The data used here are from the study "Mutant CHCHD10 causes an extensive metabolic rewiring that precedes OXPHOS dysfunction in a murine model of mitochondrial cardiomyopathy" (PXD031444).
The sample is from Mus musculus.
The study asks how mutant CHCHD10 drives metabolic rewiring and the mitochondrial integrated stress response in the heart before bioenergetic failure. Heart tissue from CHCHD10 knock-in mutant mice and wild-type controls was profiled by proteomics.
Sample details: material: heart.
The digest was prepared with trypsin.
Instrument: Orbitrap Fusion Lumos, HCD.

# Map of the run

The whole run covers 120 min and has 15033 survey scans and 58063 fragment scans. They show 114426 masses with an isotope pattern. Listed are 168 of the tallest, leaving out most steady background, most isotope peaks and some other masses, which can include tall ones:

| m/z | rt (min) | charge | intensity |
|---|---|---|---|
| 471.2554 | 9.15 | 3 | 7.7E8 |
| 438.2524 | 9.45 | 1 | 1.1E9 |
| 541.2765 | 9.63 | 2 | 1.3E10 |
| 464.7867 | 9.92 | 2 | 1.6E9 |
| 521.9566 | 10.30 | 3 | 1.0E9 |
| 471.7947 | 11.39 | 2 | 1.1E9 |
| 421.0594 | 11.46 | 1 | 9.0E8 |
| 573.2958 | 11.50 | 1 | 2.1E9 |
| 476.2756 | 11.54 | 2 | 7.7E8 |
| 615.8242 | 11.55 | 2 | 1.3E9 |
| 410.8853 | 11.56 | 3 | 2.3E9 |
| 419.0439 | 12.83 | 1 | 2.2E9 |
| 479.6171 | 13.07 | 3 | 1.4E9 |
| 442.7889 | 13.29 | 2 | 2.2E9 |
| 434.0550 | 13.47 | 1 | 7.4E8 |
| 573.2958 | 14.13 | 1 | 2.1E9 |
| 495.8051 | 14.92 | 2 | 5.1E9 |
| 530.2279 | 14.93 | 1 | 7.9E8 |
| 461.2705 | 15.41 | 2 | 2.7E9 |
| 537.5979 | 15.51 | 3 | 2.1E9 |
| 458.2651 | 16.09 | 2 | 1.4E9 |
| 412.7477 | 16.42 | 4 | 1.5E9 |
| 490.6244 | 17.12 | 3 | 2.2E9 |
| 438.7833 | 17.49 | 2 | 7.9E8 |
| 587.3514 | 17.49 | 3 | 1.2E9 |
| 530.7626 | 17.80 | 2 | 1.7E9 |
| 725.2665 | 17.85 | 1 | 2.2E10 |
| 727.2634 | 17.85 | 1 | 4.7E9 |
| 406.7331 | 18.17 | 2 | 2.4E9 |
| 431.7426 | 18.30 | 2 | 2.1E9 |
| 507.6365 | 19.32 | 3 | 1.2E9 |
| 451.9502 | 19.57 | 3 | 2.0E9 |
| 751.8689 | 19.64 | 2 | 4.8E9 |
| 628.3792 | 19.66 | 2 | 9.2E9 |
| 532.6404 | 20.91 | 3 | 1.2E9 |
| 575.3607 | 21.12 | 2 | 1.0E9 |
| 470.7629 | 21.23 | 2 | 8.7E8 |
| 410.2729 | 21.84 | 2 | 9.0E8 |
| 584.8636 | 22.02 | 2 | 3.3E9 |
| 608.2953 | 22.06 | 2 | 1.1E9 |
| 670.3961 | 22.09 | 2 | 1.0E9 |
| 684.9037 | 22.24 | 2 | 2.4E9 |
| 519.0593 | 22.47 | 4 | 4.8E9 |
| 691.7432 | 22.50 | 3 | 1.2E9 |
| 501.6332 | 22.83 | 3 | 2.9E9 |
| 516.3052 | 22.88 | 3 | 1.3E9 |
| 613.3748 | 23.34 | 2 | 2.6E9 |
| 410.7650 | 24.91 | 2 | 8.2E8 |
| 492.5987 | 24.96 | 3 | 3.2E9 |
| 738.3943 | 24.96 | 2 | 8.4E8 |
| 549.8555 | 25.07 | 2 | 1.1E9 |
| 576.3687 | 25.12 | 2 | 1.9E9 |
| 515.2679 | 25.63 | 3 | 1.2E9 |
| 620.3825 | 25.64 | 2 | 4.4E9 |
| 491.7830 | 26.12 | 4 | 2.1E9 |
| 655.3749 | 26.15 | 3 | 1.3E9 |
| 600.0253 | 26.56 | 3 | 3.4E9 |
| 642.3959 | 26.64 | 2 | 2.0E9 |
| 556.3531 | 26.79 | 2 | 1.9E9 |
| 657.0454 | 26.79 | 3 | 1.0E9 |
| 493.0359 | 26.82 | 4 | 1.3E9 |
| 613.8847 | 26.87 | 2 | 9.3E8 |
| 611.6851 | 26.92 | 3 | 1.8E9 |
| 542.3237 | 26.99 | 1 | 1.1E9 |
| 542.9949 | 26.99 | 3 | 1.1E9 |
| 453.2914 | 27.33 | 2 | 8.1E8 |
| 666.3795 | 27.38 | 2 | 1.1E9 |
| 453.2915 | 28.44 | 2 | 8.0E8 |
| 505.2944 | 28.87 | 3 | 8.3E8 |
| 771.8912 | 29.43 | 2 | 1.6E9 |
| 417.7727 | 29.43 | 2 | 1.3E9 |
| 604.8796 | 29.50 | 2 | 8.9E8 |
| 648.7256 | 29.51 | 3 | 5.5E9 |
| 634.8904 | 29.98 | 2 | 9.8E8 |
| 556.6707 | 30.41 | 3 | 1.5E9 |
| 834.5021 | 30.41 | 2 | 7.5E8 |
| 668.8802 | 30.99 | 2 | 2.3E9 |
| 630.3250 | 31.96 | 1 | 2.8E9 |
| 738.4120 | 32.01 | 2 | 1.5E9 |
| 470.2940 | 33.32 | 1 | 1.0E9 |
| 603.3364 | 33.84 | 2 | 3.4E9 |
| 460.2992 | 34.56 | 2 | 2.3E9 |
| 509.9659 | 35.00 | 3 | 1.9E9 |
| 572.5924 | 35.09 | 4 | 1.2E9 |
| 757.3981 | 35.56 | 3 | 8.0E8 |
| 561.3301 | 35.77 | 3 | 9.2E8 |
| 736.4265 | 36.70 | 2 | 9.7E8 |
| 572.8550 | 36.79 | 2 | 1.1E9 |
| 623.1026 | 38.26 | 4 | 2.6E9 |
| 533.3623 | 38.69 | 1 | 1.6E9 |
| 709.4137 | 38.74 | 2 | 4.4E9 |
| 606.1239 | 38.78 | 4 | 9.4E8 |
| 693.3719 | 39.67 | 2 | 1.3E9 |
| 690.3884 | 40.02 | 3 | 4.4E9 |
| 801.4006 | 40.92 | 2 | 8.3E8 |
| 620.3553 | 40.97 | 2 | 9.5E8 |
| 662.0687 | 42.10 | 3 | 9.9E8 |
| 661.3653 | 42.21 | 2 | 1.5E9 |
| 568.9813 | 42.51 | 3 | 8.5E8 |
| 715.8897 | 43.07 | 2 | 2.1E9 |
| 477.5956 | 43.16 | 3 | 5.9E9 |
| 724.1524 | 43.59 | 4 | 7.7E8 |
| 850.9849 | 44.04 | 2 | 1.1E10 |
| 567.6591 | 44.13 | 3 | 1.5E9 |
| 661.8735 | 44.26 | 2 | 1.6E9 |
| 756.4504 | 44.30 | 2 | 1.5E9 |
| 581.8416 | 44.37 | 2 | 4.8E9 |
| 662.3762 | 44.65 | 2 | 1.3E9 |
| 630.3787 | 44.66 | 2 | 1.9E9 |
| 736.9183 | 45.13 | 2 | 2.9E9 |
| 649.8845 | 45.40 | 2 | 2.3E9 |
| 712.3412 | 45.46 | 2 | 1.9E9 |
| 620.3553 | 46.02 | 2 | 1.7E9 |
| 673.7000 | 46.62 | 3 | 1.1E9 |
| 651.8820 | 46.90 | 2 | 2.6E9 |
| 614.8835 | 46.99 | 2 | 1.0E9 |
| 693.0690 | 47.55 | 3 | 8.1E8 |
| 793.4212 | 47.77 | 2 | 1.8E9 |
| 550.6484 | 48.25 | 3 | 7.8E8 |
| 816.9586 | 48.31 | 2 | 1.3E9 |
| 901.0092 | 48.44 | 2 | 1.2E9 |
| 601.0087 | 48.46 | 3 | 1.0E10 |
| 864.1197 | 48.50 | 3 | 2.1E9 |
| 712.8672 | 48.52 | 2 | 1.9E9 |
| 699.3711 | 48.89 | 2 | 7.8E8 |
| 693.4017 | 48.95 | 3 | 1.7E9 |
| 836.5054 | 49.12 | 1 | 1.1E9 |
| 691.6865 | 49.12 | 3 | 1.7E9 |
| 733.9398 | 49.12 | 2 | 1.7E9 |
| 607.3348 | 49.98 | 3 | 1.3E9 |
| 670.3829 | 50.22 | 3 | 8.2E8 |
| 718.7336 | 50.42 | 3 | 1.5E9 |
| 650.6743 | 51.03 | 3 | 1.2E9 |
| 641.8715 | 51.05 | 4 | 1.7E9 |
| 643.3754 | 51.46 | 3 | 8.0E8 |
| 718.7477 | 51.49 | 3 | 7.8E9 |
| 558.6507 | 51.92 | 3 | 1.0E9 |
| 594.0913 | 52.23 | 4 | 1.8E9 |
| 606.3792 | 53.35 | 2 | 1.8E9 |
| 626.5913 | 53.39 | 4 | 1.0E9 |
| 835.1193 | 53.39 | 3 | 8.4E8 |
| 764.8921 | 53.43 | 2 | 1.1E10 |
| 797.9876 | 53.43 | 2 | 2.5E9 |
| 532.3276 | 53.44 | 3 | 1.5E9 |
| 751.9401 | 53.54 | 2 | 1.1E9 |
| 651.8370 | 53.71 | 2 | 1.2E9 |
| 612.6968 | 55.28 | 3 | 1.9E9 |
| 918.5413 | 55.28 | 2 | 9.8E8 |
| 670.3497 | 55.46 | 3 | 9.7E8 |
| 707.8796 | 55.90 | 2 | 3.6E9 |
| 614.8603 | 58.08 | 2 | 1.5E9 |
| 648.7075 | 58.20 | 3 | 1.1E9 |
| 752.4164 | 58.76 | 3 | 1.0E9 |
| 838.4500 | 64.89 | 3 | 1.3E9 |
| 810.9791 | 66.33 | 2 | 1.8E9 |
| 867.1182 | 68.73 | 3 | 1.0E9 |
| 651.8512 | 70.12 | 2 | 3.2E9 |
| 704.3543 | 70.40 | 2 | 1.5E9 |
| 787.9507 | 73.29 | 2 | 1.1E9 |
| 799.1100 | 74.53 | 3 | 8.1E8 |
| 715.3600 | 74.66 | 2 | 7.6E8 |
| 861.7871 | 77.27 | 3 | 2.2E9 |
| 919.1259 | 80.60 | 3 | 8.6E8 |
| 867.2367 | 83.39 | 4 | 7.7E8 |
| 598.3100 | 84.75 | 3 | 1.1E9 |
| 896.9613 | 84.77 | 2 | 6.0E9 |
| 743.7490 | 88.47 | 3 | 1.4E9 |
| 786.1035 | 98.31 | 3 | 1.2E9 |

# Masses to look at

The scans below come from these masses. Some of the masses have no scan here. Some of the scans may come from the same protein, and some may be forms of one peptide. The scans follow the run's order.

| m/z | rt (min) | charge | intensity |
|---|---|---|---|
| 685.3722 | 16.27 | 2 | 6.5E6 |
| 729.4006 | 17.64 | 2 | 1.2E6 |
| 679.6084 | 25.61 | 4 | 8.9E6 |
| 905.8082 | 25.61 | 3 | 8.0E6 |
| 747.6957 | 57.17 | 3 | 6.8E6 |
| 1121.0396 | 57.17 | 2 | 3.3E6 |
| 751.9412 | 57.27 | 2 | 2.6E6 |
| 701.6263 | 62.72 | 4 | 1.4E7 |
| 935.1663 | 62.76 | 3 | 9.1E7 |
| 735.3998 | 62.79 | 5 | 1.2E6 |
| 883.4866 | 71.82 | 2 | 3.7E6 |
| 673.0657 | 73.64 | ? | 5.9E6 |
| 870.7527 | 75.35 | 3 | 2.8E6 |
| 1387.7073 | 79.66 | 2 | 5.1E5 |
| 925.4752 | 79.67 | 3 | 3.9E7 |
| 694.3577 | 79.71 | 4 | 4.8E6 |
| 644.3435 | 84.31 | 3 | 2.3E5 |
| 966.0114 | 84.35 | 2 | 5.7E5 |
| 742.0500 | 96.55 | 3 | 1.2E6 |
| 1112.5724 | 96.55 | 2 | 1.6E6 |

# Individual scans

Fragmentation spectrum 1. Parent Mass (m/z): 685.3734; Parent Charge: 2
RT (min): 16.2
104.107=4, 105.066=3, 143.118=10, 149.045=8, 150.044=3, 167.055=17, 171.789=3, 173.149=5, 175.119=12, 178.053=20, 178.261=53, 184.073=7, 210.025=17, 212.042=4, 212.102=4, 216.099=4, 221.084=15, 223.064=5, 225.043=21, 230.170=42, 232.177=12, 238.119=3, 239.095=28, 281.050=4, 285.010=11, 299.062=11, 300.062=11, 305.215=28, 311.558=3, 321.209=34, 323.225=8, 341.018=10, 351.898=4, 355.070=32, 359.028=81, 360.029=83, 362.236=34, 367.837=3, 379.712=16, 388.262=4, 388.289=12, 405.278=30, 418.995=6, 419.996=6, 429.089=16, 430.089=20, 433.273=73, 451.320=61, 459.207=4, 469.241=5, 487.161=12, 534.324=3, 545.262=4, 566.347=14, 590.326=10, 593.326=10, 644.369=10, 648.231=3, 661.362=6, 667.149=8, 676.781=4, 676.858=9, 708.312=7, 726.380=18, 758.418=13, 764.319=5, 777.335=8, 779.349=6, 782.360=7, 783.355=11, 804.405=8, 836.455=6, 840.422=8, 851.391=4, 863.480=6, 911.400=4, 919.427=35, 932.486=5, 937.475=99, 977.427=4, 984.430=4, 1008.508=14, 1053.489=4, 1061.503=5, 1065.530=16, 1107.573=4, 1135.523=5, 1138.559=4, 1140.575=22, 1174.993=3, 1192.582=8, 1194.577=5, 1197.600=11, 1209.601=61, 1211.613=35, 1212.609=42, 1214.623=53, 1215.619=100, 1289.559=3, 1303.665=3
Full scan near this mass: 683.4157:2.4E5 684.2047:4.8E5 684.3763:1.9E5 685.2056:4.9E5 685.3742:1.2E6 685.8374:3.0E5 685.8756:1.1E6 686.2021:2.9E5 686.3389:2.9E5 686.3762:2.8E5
Peaks accounted for: 451.320 [y1 +K[TMTpro]]; 566.347 [y2 +D]; 726.380 [y3 +C[Carbamidomethyl]]; 840.422 [y4 +N]; 937.475 [y5 +P]; 469.241 [y5++]; 1008.508 [y6 +A]; 362.236 [b1 +[TMTpro]-G]; 433.273 [b2 +A]; 644.369 [b4 +PN]; 804.405 [b5 +C[Carbamidomethyl]]; 919.427 [b6 +D]; 405.278 [a2]; 676.858 [precursor-NH3++]; 487.161 [int(PNC[Carbamidomethyl]D)]; 305.215 [tag ion]
Possible identities:
* [TMTpro]-GAPNC[Carbamidomethyl]DK[TMTpro] (99%)

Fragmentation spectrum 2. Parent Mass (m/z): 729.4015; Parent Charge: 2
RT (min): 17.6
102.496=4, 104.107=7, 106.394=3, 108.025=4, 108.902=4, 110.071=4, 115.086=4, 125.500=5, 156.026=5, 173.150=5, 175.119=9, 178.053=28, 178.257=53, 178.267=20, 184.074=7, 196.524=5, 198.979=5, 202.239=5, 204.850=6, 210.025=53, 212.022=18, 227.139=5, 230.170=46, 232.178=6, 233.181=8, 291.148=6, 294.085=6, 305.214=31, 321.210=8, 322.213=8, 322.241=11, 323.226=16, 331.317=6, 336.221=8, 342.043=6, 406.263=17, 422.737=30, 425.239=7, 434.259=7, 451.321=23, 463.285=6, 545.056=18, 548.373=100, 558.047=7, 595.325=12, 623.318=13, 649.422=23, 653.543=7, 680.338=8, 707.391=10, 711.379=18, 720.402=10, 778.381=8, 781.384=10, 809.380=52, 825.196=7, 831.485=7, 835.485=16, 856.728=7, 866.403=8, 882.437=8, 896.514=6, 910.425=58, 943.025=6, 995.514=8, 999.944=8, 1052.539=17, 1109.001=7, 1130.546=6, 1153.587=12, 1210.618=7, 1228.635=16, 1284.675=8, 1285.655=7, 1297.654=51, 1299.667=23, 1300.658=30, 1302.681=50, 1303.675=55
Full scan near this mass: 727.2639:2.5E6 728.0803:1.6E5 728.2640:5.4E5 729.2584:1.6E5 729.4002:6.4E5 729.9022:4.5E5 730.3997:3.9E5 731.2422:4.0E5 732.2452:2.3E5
Peaks accounted for: 451.321 [y1 +K[TMTpro]]; 548.373 [y2 +P]; 649.422 [y3 +T]; 835.485 [y5 +GE]; 995.514 [y6 +C[Carbamidomethyl]]; 1052.539 [y7 +G]; 406.263 [b1 +[TMTpro]-T]; 463.285 [b2 +G]; 623.318 [b3 +C[Carbamidomethyl]]; 680.338 [b4 +G]; 809.380 [b5 +E]; 910.425 [b6 +T]; 595.325 [a3]; 781.384 [a5]; 882.437 [a6]; 720.402 [precursor-H2O++]; 305.214 [tag ion]
Possible identities:
* [TMTpro]-TGC[Carbamidomethyl]GETPK[TMTpro] (99%)

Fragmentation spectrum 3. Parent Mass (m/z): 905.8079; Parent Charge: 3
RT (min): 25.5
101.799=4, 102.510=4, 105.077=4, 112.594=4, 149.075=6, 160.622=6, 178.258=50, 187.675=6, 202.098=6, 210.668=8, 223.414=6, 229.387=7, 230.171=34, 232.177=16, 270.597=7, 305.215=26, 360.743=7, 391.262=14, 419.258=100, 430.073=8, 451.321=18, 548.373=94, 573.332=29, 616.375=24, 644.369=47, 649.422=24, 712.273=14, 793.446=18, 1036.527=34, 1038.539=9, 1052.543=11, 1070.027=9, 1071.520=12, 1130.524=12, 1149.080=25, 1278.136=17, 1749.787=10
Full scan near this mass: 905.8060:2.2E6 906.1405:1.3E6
Compared with scan 2, the neutral mass is about 1257.61 Da heavier. Shared peaks include that scan's y1, y2, y3 and y7.
Peaks accounted for: 451.321 [y1 +K[TMTpro]]; 548.373 [y2 +P]; 649.422 [y3 +T]; 1052.543 [y7]; 793.446 [y9++ +K[TMTpro]T]; 1036.527 [y13++]; 1149.080 [y16++ +PGA]; 419.258 [b1 +[TMTpro]-N]; 573.332 [b3 +PG]; 644.369 [b4 +A]; 1130.524 [b8]; 391.262 [a1]; 616.375 [a4]; 305.215 [tag ion]
Possible identities:
* [TMTpro]-NPGAPNC[Carbamidomethyl]DK[TMTpro]TGC[Carbamidomethyl]GETPK[TMTpro] (99%)

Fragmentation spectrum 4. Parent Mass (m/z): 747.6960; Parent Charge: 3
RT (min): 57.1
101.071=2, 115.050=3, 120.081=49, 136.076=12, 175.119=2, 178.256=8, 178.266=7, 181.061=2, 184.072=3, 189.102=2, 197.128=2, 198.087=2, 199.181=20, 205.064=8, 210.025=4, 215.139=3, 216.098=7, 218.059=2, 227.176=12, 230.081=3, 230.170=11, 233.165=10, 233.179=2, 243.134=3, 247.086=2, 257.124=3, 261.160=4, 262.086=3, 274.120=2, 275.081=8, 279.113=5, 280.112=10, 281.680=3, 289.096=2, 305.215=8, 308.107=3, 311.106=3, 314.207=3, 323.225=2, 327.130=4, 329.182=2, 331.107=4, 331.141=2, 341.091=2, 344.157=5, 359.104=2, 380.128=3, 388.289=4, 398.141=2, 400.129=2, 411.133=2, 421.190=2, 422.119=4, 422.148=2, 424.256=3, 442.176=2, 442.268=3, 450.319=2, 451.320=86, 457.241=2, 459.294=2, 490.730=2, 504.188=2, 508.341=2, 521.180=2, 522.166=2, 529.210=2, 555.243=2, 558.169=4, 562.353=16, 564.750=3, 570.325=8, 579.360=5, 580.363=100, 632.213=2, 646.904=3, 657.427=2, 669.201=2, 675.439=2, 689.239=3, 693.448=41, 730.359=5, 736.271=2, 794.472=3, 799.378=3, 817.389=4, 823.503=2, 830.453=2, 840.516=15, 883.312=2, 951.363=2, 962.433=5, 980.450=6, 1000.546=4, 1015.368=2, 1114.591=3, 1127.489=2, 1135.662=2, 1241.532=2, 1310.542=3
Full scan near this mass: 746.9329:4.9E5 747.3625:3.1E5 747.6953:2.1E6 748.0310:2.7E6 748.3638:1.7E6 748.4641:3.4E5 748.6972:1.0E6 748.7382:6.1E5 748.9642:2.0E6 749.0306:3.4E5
Peaks accounted for: 451.320 [y1 +K[TMTpro]]; 580.363 [y2 +E]; 693.448 [y3 +L]; 840.516 [y4 +F]; 1000.546 [y5 +C[Carbamidomethyl]]; 1114.591 [y7 +GG]; 227.176 [b2 +LL]; 314.207 [b3 +S]; 442.268 [b4 +Q]; 570.325 [b5 +Q]; 730.359 [b6 +C[Carbamidomethyl]]; 817.389 [b7 +S]; 980.450 [b8 +Y]; 1127.489 [b9 +M[Oxidation]]; 1241.532 [b11 +GG]; 562.353 [y2-H2O]; 281.680 [y2-H2O++]; 675.439 [y3-H2O]; 424.256 [b4-H2O]; 799.378 [b7-H2O]; 962.433 [b8-H2O]; 199.181 [a2]; 115.050 [int(GG)]; 198.087 [int(SQ-H2O)]; 205.064 [int(M[Oxidation]G)]; 215.139 [int(LE-CO)]; 216.098 [int(SQ)]; 218.059 [int(GC[Carbamidomethyl])]; 233.165 [int(FL-CO)]; 243.134 [int(LE)]; 257.124 [int(QQ)]; 261.160 [int(FL)]; 262.086 [int(M[Oxidation]GG)]; 275.081 [int(GGC[Carbamidomethyl])]; 280.112 [int(C[Carbamidomethyl]F-CO)]; 289.096 [int(QC[Carbamidomethyl])]; 308.107 [int(C[Carbamidomethyl]F)]; 311.106 [int(YM[Oxidation])]; 329.182 [int(LSQ)]; 344.157 [int(SQQ)]; 380.128 [int(SYM[Oxidation]-H2O)]; 398.141 [int(SYM[Oxidation])]; 411.133 [int(C[Carbamidomethyl]SY)]; 421.190 [int(C[Carbamidomethyl]FL)]; 422.119 [int(M[Oxidation]GGC[Carbamidomethyl])]; 422.148 [int(GGC[Carbamidomethyl]F)]; 457.241 [int(LSQQ)]; 504.188 [int(SQQC[Carbamidomethyl])]; 558.169 [int(C[Carbamidomethyl]SYM[Oxidation])]; 101.071 [imm(Q)]; 120.081 [imm(F)]; 136.076 [imm(Y)]; 305.215 [tag ion]
Possible identities:
* LLSQQC[Carbamidomethyl]SYM[Oxidation]GGC[Carbamidomethyl]FLEK[TMTpro] (99%)

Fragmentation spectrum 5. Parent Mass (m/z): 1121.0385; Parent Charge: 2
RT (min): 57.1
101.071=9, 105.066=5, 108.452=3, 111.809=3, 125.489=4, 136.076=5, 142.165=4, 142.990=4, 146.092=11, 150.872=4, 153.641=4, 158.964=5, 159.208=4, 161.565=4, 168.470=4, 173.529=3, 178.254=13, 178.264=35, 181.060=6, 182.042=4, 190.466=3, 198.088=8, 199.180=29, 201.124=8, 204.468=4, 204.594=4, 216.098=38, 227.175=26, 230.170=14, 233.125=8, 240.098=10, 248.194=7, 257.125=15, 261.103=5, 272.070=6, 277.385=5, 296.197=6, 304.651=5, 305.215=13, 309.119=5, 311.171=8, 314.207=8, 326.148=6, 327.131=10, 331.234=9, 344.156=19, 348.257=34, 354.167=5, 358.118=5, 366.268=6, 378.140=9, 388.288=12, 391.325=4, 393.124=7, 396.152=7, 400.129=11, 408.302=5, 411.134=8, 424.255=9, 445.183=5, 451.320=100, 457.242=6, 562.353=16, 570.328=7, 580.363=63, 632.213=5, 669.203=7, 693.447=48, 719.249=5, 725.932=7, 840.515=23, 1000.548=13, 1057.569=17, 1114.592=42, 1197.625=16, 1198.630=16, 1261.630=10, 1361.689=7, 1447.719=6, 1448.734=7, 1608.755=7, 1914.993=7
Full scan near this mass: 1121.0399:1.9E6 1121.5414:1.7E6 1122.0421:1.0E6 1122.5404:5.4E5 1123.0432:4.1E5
Same neutral mass as scan 4, at another charge and at about the same time. Recurring here: scan 4's b3, b5, y1, y2, y3, y4, y5 and y7.
Peaks accounted for: 451.320 [y1 +K[TMTpro]]; 580.363 [y2 +E]; 693.447 [y3 +L]; 840.515 [y4 +F]; 1000.548 [y5 +C[Carbamidomethyl]]; 1057.569 [y6 +G]; 1114.592 [y7 +G]; 1261.630 [y8 +M[Oxidation]]; 227.175 [b2 +LL]; 314.207 [b3 +S]; 570.328 [b5 +QQ]; 562.353 [y2-H2O]; 1197.625 [y8-CH4SO]; 1447.719 [y10-CH4SO]; 296.197 [b3-H2O]; 424.255 [b4-H2O]; 199.180 [a2]; 198.088 [int(SQ-H2O)]; 201.124 [int(LS)]; 216.098 [int(SQ)]; 257.125 [int(QQ)]; 326.148 [int(SQQ-H2O)]; 344.156 [int(SQQ)]; 393.124 [int(C[Carbamidomethyl]SY-H2O)]; 411.134 [int(C[Carbamidomethyl]SY)]; 457.242 [int(LSQQ)]; 101.071 [imm(Q)]; 136.076 [imm(Y)]; 305.215 [tag ion]; 1198.630 [y8-CH4SO M+1]; 1448.734 [y10-CH4SO M+1]
Possible identities:
* LLSQQC[Carbamidomethyl]SYM[Oxidation]GGC[Carbamidomethyl]FLEK[TMTpro] (99%)

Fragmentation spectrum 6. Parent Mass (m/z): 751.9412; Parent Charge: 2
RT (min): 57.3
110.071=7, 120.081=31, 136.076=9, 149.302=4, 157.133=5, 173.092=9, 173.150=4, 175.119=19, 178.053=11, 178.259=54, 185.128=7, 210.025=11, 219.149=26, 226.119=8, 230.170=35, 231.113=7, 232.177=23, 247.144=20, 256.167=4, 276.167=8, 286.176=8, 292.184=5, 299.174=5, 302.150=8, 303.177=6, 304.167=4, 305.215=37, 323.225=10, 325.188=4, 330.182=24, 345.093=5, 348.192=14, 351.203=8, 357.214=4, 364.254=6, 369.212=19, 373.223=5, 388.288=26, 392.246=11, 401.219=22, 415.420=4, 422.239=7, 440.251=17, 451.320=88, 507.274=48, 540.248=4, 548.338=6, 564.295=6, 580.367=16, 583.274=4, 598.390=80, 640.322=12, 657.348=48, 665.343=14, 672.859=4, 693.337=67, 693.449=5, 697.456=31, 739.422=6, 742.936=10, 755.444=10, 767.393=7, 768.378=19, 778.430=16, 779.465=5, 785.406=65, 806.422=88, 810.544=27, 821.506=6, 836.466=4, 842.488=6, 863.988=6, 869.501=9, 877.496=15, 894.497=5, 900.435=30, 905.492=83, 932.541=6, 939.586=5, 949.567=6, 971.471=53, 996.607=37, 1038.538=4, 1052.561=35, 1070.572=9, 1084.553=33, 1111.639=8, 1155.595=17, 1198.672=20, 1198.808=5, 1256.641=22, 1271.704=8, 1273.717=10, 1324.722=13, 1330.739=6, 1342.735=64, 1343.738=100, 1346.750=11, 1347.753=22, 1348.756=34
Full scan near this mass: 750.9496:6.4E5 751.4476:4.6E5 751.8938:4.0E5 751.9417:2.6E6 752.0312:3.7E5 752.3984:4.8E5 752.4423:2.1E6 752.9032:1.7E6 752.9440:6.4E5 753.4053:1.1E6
Peaks accounted for: 451.320 [y1 +K[TMTpro]]; 598.390 [y2 +F]; 697.456 [y3 +V]; 810.544 [y4 +L]; 939.586 [y5 +E]; 996.607 [y6 +G]; 1111.639 [y7 +D]; 392.246 [b1 +[TMTpro]-S]; 507.274 [b2 +D]; 564.295 [b3 +G]; 693.337 [b4 +E]; 806.422 [b5 +L]; 905.492 [b6 +V]; 1052.561 [b7 +F]; 364.254 [a1]; 665.343 [a4]; 778.430 [a5]; 877.496 [a6]; 742.936 [precursor-H2O++]; 120.081 [imm(F)]; 305.215 [tag ion]
Possible identities:
* [TMTpro]-SDGELVFK[TMTpro] (99%)

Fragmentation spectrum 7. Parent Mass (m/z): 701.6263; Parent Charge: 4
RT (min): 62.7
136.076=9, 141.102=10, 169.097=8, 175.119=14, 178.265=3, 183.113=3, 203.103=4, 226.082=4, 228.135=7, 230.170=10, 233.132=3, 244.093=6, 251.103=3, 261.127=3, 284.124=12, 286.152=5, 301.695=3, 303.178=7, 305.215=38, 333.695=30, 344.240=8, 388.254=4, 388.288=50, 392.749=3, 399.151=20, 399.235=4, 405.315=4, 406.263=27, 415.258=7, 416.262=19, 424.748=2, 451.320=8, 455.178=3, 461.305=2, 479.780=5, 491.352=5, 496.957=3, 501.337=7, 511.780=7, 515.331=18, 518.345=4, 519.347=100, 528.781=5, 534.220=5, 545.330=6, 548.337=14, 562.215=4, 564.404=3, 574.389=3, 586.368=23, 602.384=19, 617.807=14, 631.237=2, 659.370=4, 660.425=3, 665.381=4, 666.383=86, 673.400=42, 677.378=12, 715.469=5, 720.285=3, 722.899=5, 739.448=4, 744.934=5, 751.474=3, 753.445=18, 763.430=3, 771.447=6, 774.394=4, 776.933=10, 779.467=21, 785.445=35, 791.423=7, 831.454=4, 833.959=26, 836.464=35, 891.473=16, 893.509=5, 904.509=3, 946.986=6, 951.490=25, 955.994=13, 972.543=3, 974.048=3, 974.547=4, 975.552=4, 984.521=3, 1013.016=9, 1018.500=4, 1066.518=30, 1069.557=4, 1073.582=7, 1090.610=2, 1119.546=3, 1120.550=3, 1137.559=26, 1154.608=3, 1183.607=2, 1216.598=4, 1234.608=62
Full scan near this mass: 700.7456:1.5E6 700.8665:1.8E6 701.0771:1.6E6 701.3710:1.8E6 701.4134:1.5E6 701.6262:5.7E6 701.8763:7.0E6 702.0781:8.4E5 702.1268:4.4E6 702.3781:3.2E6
Peaks accounted for: 175.119 [y1 +R]; 303.178 [y2 +Q]; 416.262 [y3 +L]; 515.331 [y4 +V]; 586.368 [y5 +A]; 673.400 [y6 +S]; 836.464 [y7 +Y]; 951.490 [y8 +D]; 1066.518 [y9 +D]; 1234.608 [y11 +PA]; 617.807 [y11++]; 891.473 [y13++ +DK[TMTpro]]; 955.994 [y14++ +E]; 1013.016 [y15++ +N]; 1069.557 [y16++ +L]; 406.263 [b1 +[TMTpro]-T]; 519.347 [b2 +L]; 666.383 [b3 +M[Oxidation]]; 779.467 [b4 +L]; 893.509 [b5 +N]; 785.445 [b8++ +EDK[TMTpro]]; 984.521 [b12++]; 286.152 [y2-NH3]; 399.235 [y3-NH3]; 1216.598 [y11-H2O]; 946.986 [y14-H2O++]; 501.337 [b2-H2O]; 602.384 [b3-CH4SO]; 715.469 [b4-CH4SO]; 1073.582 [b7-CH4SO]; 1120.550 [b7-NH3]; 776.933 [b8-NH3++]; 491.352 [a2]; 751.474 [a4]; 141.102 [int(PA-CO)]; 169.097 [int(PA)]; 226.082 [int(NE-H2O)]; 228.135 [int(LN)]; 233.132 [int(LM[Oxidation]-CO)]; 244.093 [int(NE)]; 251.103 [int(YS)]; 261.127 [int(LM[Oxidation])]; 284.124 [int(PAD)]; 399.151 [int(PADD)]; 548.337 [int(DK[TMTpro])]; 562.215 [int(PADDY)]; 659.370 [int(EDK[TMTpro]-H2O)]; 677.378 [int(EDK[TMTpro])]; 791.423 [int(NEDK[TMTpro])]; 136.076 [imm(Y)]; 305.215 [tag ion]
Possible identities:
* [TMTpro]-TLM[Oxidation]LNEDK[TMTpro]PADDYSAVLQR (99%)

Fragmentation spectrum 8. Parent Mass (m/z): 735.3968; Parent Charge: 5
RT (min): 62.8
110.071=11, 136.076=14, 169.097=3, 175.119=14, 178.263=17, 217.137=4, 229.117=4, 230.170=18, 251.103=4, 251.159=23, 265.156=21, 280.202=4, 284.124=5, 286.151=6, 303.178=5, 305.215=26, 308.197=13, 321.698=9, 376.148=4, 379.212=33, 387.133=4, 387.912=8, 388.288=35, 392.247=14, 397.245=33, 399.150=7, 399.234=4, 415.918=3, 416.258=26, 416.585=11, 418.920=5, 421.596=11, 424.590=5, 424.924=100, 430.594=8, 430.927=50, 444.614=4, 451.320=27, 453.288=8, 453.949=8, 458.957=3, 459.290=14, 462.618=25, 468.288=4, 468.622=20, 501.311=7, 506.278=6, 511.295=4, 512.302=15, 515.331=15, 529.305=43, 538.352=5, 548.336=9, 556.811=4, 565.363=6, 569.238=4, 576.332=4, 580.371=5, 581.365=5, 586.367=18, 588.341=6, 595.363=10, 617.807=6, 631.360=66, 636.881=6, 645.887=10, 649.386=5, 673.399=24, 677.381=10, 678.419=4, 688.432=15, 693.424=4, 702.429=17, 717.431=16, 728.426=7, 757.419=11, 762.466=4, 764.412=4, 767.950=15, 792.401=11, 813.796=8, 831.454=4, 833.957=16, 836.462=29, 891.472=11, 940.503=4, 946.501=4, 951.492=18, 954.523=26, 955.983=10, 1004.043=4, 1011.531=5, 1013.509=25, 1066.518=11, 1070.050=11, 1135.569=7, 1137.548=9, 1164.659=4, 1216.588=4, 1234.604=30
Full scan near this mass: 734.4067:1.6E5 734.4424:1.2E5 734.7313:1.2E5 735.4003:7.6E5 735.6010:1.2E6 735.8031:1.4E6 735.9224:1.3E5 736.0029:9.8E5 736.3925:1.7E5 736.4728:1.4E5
Against scan 7, the neutral mass is about 869.47 Da heavier. Shared peaks include that scan's y5, y6, y7, y8, y9, y11, y11++ and y13++.
Peaks accounted for: 175.119 [y1 +R]; 303.178 [y2 +Q]; 416.258 [y3 +L]; 515.331 [y4 +V]; 586.367 [y5 +A]; 673.399 [y6 +S]; 836.462 [y7 +Y]; 951.492 [y8 +D]; 1066.518 [y9 +D]; 1137.548 [y10 +A]; 1234.604 [y11 +P]; 617.807 [y11++]; 833.957 [y12++ +K[TMTpro]]; 891.472 [y13++ +D]; 1013.509 [y15++ +N[Deamidated]E]; 1070.050 [y16++ +L]; 1135.569 [y17++ +M]; 392.247 [b1 +[TMTpro]-S]; 529.305 [b2 +H]; 265.156 [b2++]; 321.698 [b3++ +I]; 757.419 [b4 +D]; 379.212 [b4++]; 595.363 [b5++ +K[TMTpro]]; 397.245 [b5+++]; 645.887 [b6++ +T]; 430.927 [b6+++]; 702.429 [b7++ +L]; 468.622 [b7+++]; 767.950 [b8++ +M]; 512.302 [b8+++]; 588.341 [b10+++ +LN[Deamidated]]; 1004.043 [b12++ +ED]; 813.796 [b13+++ +K[TMTpro]]; 286.151 [y2-NH3]; 399.234 [y3-NH3]; 1216.588 [y11-H2O]; 511.295 [b2-H2O]; 636.881 [b6-H2O++]; 693.424 [b7-H2O++]; 501.311 [a2]; 169.097 [int(PA)]; 229.117 [int(ID)]; 251.103 [int(YS)]; 284.124 [int(PAD)]; 399.150 [int(PADD)]; 548.336 [int(DK[TMTpro])]; 649.386 [int(DK[TMTpro]T)]; 677.381 [int(EDK[TMTpro])]; 762.466 [int(IDK[TMTpro]T)]; 792.401 [int(N[Deamidated]EDK[TMTpro])]; 110.071 [imm(H)]; 136.076 [imm(Y)]; 305.215 [tag ion]
Possible identities:
* [TMTpro]-SHIDK[TMTpro]TLMLN[Deamidated]EDK[TMTpro]PADDYSAVLQR (90%)

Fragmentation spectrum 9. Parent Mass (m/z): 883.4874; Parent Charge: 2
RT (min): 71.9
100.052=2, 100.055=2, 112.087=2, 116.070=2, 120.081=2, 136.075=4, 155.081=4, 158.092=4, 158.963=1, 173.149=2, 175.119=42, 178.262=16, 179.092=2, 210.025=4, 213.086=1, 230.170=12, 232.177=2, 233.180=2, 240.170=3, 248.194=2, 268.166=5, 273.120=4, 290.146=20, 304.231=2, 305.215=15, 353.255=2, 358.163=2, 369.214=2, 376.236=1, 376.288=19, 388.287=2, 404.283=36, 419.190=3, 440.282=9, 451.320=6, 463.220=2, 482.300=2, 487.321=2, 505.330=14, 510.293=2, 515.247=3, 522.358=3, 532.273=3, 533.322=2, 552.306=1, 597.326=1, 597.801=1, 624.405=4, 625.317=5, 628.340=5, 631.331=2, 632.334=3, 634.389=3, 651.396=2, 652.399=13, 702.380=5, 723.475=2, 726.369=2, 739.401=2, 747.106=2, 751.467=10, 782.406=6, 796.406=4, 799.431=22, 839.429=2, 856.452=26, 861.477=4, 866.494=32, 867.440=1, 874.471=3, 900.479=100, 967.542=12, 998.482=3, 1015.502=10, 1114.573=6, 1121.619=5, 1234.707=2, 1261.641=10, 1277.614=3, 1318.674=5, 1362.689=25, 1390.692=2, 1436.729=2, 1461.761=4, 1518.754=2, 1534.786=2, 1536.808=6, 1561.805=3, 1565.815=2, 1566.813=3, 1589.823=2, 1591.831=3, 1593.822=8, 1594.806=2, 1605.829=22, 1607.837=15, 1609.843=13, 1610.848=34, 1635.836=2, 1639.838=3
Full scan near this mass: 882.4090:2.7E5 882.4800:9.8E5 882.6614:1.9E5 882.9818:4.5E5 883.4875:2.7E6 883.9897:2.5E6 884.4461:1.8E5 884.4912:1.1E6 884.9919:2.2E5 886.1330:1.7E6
Peaks accounted for: 175.119 [y1 +R]; 290.146 [y2 +N[Deamidated]]; 419.190 [y3 +E]; 532.273 [y4 +I]; 702.380 [y6 +GI]; 799.431 [y7 +P]; 900.479 [y8 +T]; 1015.502 [y9 +D]; 1114.573 [y10 +V]; 1261.641 [y11 +F]; 631.331 [y11++]; 1362.689 [y12 +T]; 404.283 [b1 +[TMTpro]-V]; 505.330 [b2 +T]; 652.399 [b3 +F]; 751.467 [b4 +V]; 866.494 [b5 +D]; 967.542 [b6 +T]; 1121.619 [b8 +PG]; 1234.707 [b9 +I]; 158.092 [y1-NH3]; 273.120 [y2-NH3]; 515.247 [y4-NH3]; 782.406 [y7-NH3]; 998.482 [y9-NH3]; 487.321 [b2-H2O]; 634.389 [b3-H2O]; 376.288 [a1]; 624.405 [a3]; 723.475 [a4]; 155.081 [int(PG)]; 268.166 [int(PGI)]; 358.163 [int(IEN[Deamidated])]; 369.214 [int(TPGI)]; 463.220 [int(TFVD)]; 510.293 [int(PGIIE)]; 625.317 [int(PGIIEN[Deamidated])]; 112.087 [imm(R-NH3)]; 120.081 [imm(F)]; 305.215 [tag ion]
Possible identities:
* [TMTpro]-VTFVDTPGIIEN[Deamidated]R (99%)

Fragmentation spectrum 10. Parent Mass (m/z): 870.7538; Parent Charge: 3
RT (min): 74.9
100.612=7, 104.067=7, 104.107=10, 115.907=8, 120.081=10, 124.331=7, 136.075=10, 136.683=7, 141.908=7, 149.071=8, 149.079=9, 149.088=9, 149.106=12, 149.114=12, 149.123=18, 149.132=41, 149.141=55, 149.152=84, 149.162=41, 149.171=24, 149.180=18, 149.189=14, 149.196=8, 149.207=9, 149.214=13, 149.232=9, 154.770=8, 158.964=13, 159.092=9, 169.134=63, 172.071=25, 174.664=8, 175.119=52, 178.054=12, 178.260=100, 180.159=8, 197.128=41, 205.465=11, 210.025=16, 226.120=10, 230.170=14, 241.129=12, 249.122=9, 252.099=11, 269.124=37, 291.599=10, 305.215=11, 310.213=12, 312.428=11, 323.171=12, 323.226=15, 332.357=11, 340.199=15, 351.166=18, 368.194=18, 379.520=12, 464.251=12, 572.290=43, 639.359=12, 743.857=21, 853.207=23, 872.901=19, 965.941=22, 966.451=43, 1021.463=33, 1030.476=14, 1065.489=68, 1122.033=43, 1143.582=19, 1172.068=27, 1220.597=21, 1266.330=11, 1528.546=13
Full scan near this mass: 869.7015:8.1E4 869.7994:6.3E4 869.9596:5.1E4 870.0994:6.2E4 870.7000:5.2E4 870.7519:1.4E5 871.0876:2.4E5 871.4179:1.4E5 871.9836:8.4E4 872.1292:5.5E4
Peaks accounted for: 175.119 [y1 +R]; 1143.582 [y10]; 572.290 [y10++]; 743.857 [y13++ +VED]; 872.901 [y15++ +EE]; 965.941 [y16++ +W]; 1065.489 [y18++ +AQ]; 1122.033 [y19++ +I]; 172.071 [b2 +GN]; 269.124 [b3 +P]; 368.194 [b4 +V]; 639.359 [y5-NH3]; 1021.463 [y17-NH3++]; 252.099 [b3-NH3]; 351.166 [b4-NH3]; 464.251 [b5-NH3]; 241.129 [a3]; 340.199 [a4]; 310.213 [int(PVI)]; 159.092 [imm(W)]; 966.451 [y16++ M+1]
Possible identities:
* GNPVIAQWEEVEDASEEAPLRDR (90%)

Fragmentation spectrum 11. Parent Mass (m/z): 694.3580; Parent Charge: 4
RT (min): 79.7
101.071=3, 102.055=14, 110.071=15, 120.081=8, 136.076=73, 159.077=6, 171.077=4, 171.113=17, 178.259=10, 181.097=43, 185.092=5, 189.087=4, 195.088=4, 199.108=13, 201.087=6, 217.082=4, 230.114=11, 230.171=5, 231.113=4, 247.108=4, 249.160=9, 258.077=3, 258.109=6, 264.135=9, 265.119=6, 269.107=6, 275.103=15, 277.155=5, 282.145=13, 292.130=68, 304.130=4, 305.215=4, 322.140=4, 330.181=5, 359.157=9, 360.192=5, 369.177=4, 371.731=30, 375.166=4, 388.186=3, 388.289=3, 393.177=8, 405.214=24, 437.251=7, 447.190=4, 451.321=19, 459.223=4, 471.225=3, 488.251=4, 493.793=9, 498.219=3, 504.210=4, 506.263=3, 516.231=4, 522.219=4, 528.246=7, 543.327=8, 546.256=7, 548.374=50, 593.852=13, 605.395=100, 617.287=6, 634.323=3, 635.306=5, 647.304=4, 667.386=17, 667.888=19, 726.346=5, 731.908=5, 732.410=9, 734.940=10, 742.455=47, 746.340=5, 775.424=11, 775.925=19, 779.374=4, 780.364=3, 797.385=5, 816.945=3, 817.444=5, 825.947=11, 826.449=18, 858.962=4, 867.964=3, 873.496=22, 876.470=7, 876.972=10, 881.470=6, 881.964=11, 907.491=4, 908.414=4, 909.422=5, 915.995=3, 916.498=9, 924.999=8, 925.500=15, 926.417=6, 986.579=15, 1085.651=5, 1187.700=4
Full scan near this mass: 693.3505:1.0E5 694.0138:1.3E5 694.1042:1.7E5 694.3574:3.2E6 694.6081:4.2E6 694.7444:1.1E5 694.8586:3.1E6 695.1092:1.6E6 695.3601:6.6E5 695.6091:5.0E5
Peaks accounted for: 451.321 [y1 +K[TMTpro]]; 548.374 [y2 +P]; 605.395 [y3 +G]; 742.455 [y4 +H]; 371.731 [y4++]; 873.496 [y5 +M]; 437.251 [y5++]; 986.579 [y6 +L]; 493.793 [y6++]; 1085.651 [y7 +V]; 543.327 [y7++]; 593.852 [y8++ +T]; 667.386 [y9++ +F]; 731.908 [y10++ +E]; 775.424 [y11++ +S]; 825.947 [y12++ +T]; 876.470 [y13++ +T]; 924.999 [y14++ +P]; 292.130 [b2 +YQ]; 405.214 [b3 +L]; 726.346 [b6 +YTG]; 797.385 [b7 +A]; 816.945 [y12-H2O++]; 867.964 [y13-NH3++]; 915.995 [y14-H2O++]; 275.103 [b2-NH3]; 388.186 [b3-NH3]; 779.374 [b7-H2O]; 780.364 [b7-NH3]; 908.414 [b8-H2O]; 264.135 [a2]; 159.077 [int(TG)]; 171.077 [int(TS-H2O)]; 171.113 [int(PT-CO)]; 181.097 [int(PT-H2O)]; 189.087 [int(TS)]; 195.088 [int(HG)]; 199.108 [int(PT)]; 201.087 [int(AE)]; 217.082 [int(SE)]; 230.114 [int(TGA)]; 247.108 [int(YT-H2O)]; 249.160 [int(LY-CO)]; 258.109 [int(GAE)]; 265.119 [int(YT)]; 269.107 [int(MH)]; 277.155 [int(LY)]; 304.130 [int(YTG-H2O)]; 322.140 [int(YTG)]; 359.157 [int(TGAE)]; 393.177 [int(YTGA)]; 506.263 [int(QLYT)]; 516.231 [int(PTTSE)]; 101.071 [imm(Q)]; 102.055 [imm(E)]; 110.071 [imm(H)]; 120.081 [imm(F)]; 136.076 [imm(Y)]; 305.215 [tag ion]; 667.888 [y9++ M+1]; 775.925 [y11++ M+1]; 817.444 [y12-H2O++ M+1]; 826.449 [y12++ M+1]; 876.972 [y13++ M+1]; 909.422 [b8-H2O M+1]; 925.500 [y14++ M+1]
Possible identities:
* YQLYTGAEPTTSEFTVLMHGPK[TMTpro] (98%)

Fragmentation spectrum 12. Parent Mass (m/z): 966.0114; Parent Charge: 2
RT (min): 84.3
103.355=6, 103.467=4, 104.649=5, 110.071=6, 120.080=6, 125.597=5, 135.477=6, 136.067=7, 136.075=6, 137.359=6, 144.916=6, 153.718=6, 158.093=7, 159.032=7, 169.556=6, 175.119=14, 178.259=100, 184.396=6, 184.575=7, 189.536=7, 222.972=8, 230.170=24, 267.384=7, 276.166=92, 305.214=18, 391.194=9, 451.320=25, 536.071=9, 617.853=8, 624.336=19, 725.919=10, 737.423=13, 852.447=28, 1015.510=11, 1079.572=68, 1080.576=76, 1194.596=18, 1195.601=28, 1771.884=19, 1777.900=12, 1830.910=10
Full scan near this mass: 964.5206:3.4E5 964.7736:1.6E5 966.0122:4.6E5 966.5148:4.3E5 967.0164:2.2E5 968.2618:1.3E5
Peaks accounted for: 175.119 [y1 +R]; 276.166 [y2 +T]; 391.194 [y3 +D]; 1079.572 [y9]; 1194.596 [y10 +N[Deamidated]]; 624.336 [b3 +[TMTpro]-STM]; 737.423 [b4 +I]; 852.447 [b5 +N[Deamidated]]; 1015.510 [b6 +Y]; 158.093 [y1-NH3]; 136.075 [imm(Y)]; 305.214 [tag ion]; 1080.576 [y9 M+1]
Possible identities:
* [TMTpro]-STMIN[Deamidated]YLLGLEDTR (99%)

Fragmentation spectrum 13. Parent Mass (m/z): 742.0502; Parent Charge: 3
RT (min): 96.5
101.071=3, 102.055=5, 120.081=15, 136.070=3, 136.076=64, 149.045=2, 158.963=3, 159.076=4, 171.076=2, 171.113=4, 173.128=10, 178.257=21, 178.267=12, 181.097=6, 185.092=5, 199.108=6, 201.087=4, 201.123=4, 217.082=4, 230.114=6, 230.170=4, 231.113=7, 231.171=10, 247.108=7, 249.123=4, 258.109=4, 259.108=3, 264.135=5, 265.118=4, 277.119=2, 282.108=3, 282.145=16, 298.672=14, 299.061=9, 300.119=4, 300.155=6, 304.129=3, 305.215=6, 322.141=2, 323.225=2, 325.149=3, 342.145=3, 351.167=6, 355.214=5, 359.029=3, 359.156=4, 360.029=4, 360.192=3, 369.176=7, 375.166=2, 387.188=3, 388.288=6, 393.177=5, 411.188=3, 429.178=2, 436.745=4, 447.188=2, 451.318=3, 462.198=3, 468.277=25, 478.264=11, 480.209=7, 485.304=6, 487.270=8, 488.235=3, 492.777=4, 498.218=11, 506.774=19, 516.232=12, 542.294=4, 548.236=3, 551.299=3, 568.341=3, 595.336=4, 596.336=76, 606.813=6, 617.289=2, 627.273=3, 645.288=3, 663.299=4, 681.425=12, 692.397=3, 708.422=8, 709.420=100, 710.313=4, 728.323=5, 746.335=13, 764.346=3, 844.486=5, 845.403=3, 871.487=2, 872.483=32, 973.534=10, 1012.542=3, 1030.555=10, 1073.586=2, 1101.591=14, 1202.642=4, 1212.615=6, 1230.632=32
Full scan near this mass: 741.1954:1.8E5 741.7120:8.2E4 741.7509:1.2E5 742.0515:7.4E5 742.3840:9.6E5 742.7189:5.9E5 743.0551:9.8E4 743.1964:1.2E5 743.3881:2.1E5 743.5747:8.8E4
Peaks accounted for: 231.171 [y2 +VL]; 468.277 [b1 +[TMTpro]-Y]; 596.336 [b2 +Q]; 709.420 [b3 +L]; 872.483 [b4 +Y]; 973.534 [b5 +T]; 1030.555 [b6 +G]; 1101.591 [b7 +A]; 1230.632 [b8 +E]; 692.397 [b3-NH3]; 1012.542 [b6-H2O]; 1212.615 [b8-H2O]; 568.341 [a2]; 681.425 [a3]; 844.486 [a4]; 1202.642 [a8]; 159.076 [int(TG)]; 171.113 [int(PT-CO)]; 173.128 [int(TV-CO)]; 181.097 [int(PT-H2O)]; 199.108 [int(PT)]; 201.087 [int(AE)]; 201.123 [int(TV)]; 217.082 [int(SE)]; 230.114 [int(TGA)]; 231.113 [int(FT-H2O)]; 247.108 [int(YT-H2O)]; 249.123 [int(FT)]; 258.109 [int(GAE)]; 259.108 [int(EF-H2O)]; 265.118 [int(YT)]; 277.119 [int(EF)]; 282.145 [int(PTT-H2O)]; 300.155 [int(PTT)]; 304.129 [int(YTG-H2O)]; 322.141 [int(YTG)]; 359.156 [int(TGAE)]; 387.188 [int(PTTS)]; 393.177 [int(YTGA)]; 516.232 [int(PTTSE)]; 663.299 [int(PTTSEF)]; 101.071 [imm(Q)]; 102.055 [imm(E)]; 120.081 [imm(F)]; 136.076 [imm(Y)]; 305.215 [tag ion]
Possible identities:
* [TMTpro]-YQLYTGAEPTTSEFTVL (99%)

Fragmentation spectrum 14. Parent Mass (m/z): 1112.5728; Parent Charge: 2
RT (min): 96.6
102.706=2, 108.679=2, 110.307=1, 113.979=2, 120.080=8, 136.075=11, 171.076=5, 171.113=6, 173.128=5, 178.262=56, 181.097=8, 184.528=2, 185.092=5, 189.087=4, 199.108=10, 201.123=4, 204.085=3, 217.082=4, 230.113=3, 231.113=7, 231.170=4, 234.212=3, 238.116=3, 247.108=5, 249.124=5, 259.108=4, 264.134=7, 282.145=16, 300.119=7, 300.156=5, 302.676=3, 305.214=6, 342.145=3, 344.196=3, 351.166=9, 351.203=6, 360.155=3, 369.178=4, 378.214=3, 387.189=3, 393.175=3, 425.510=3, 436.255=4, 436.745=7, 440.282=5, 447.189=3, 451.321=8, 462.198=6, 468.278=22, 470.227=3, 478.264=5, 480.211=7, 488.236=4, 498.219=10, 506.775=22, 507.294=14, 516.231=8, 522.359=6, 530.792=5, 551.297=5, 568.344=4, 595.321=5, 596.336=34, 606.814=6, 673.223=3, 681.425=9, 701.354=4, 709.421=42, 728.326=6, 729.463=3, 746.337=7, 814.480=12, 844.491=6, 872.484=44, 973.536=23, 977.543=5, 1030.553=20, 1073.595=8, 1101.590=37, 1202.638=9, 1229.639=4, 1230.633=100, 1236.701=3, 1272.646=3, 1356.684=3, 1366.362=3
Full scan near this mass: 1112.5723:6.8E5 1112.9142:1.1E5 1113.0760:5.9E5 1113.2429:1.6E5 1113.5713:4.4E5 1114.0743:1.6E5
The same neutral mass as scan 13, in a different charge state and at about the same time. The peaks in common include that scan's b2, b3, b4, b5, b6, b7, b8 and y2.
Peaks accounted for: 231.170 [y2 +VL]; 468.278 [b1 +[TMTpro]-Y]; 596.336 [b2 +Q]; 709.421 [b3 +L]; 872.484 [b4 +Y]; 973.536 [b5 +T]; 1030.553 [b6 +G]; 1101.590 [b7 +A]; 1230.633 [b8 +E]; 440.282 [a1]; 568.344 [a2]; 681.425 [a3]; 844.491 [a4]; 1073.595 [a7]; 1202.638 [a8]; 171.076 [int(TS-H2O)]; 171.113 [int(PT-CO)]; 173.128 [int(TV-CO)]; 181.097 [int(PT-H2O)]; 189.087 [int(TS)]; 199.108 [int(PT)]; 201.123 [int(TV)]; 217.082 [int(SE)]; 230.113 [int(TGA)]; 231.113 [int(FT-H2O)]; 249.124 [int(FT)]; 282.145 [int(PTT-H2O)]; 300.156 [int(PTT)]; 387.189 [int(PTTS)]; 393.175 [int(YTGA)]; 516.231 [int(PTTSE)]; 120.080 [imm(F)]; 136.075 [imm(Y)]; 305.214 [tag ion]
Possible identities:
* [TMTpro]-YQLYTGAEPTTSEFTVL (99%)

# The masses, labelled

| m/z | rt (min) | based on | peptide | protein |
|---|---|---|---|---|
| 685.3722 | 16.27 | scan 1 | [TMTpro]-GAPNC[Carbamidomethyl]DK[TMTpro] | Srl |
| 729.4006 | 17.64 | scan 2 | [TMTpro]-TGC[Carbamidomethyl]GETPK[TMTpro] | Srl |
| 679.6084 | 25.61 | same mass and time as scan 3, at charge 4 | [TMTpro]-NPGAPNC[Carbamidomethyl]DK[TMTpro]TGC[Carbamidomethyl]GETPK[TMTpro] | Srl |
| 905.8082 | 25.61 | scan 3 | [TMTpro]-NPGAPNC[Carbamidomethyl]DK[TMTpro]TGC[Carbamidomethyl]GETPK[TMTpro] | Srl |
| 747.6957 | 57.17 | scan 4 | LLSQQC[Carbamidomethyl]SYM[Oxidation]GGC[Carbamidomethyl]FLEK[TMTpro] | Srl |
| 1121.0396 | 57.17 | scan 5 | LLSQQC[Carbamidomethyl]SYM[Oxidation]GGC[Carbamidomethyl]FLEK[TMTpro] | Srl |
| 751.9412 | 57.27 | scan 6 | [TMTpro]-SDGELVFK[TMTpro] | Srl |
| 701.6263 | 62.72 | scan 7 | [TMTpro]-TLM[Oxidation]LNEDK[TMTpro]PADDYSAVLQR | Srl |
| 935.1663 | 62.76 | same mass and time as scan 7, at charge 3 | [TMTpro]-TLM[Oxidation]LNEDK[TMTpro]PADDYSAVLQR | Srl |
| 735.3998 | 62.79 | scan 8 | [TMTpro]-SHIDK[TMTpro]TLMLN[Deamidated]EDK[TMTpro]PADDYSAVLQR | Srl |
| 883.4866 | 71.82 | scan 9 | [TMTpro]-VTFVDTPGIIEN[Deamidated]R | Srl |
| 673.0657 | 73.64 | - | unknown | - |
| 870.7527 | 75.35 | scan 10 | GNPVIAQWEEVEDASEEAPLRDR | a variant or close relative of Srl |
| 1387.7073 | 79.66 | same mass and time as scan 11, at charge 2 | YQLYTGAEPTTSEFTVLMHGPK[TMTpro] | Srl |
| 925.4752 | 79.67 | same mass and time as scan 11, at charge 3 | YQLYTGAEPTTSEFTVLMHGPK[TMTpro] | Srl |
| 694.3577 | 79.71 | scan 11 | YQLYTGAEPTTSEFTVLMHGPK[TMTpro] | Srl |
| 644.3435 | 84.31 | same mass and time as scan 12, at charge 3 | [TMTpro]-STMIN[Deamidated]YLLGLEDTR | Srl |
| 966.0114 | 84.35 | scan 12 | [TMTpro]-STMIN[Deamidated]YLLGLEDTR | Srl |
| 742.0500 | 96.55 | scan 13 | [TMTpro]-YQLYTGAEPTTSEFTVL | Srl |
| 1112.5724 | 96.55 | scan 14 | [TMTpro]-YQLYTGAEPTTSEFTVL | Srl |

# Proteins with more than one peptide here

- Scans 1, 2, 3, 4, 5, 6, 7, 8, 9, 10, 11, 12, 13 and 14: 12 peptides of Sarcalumenin (Srl, Q7TQ48) or of its close relatives.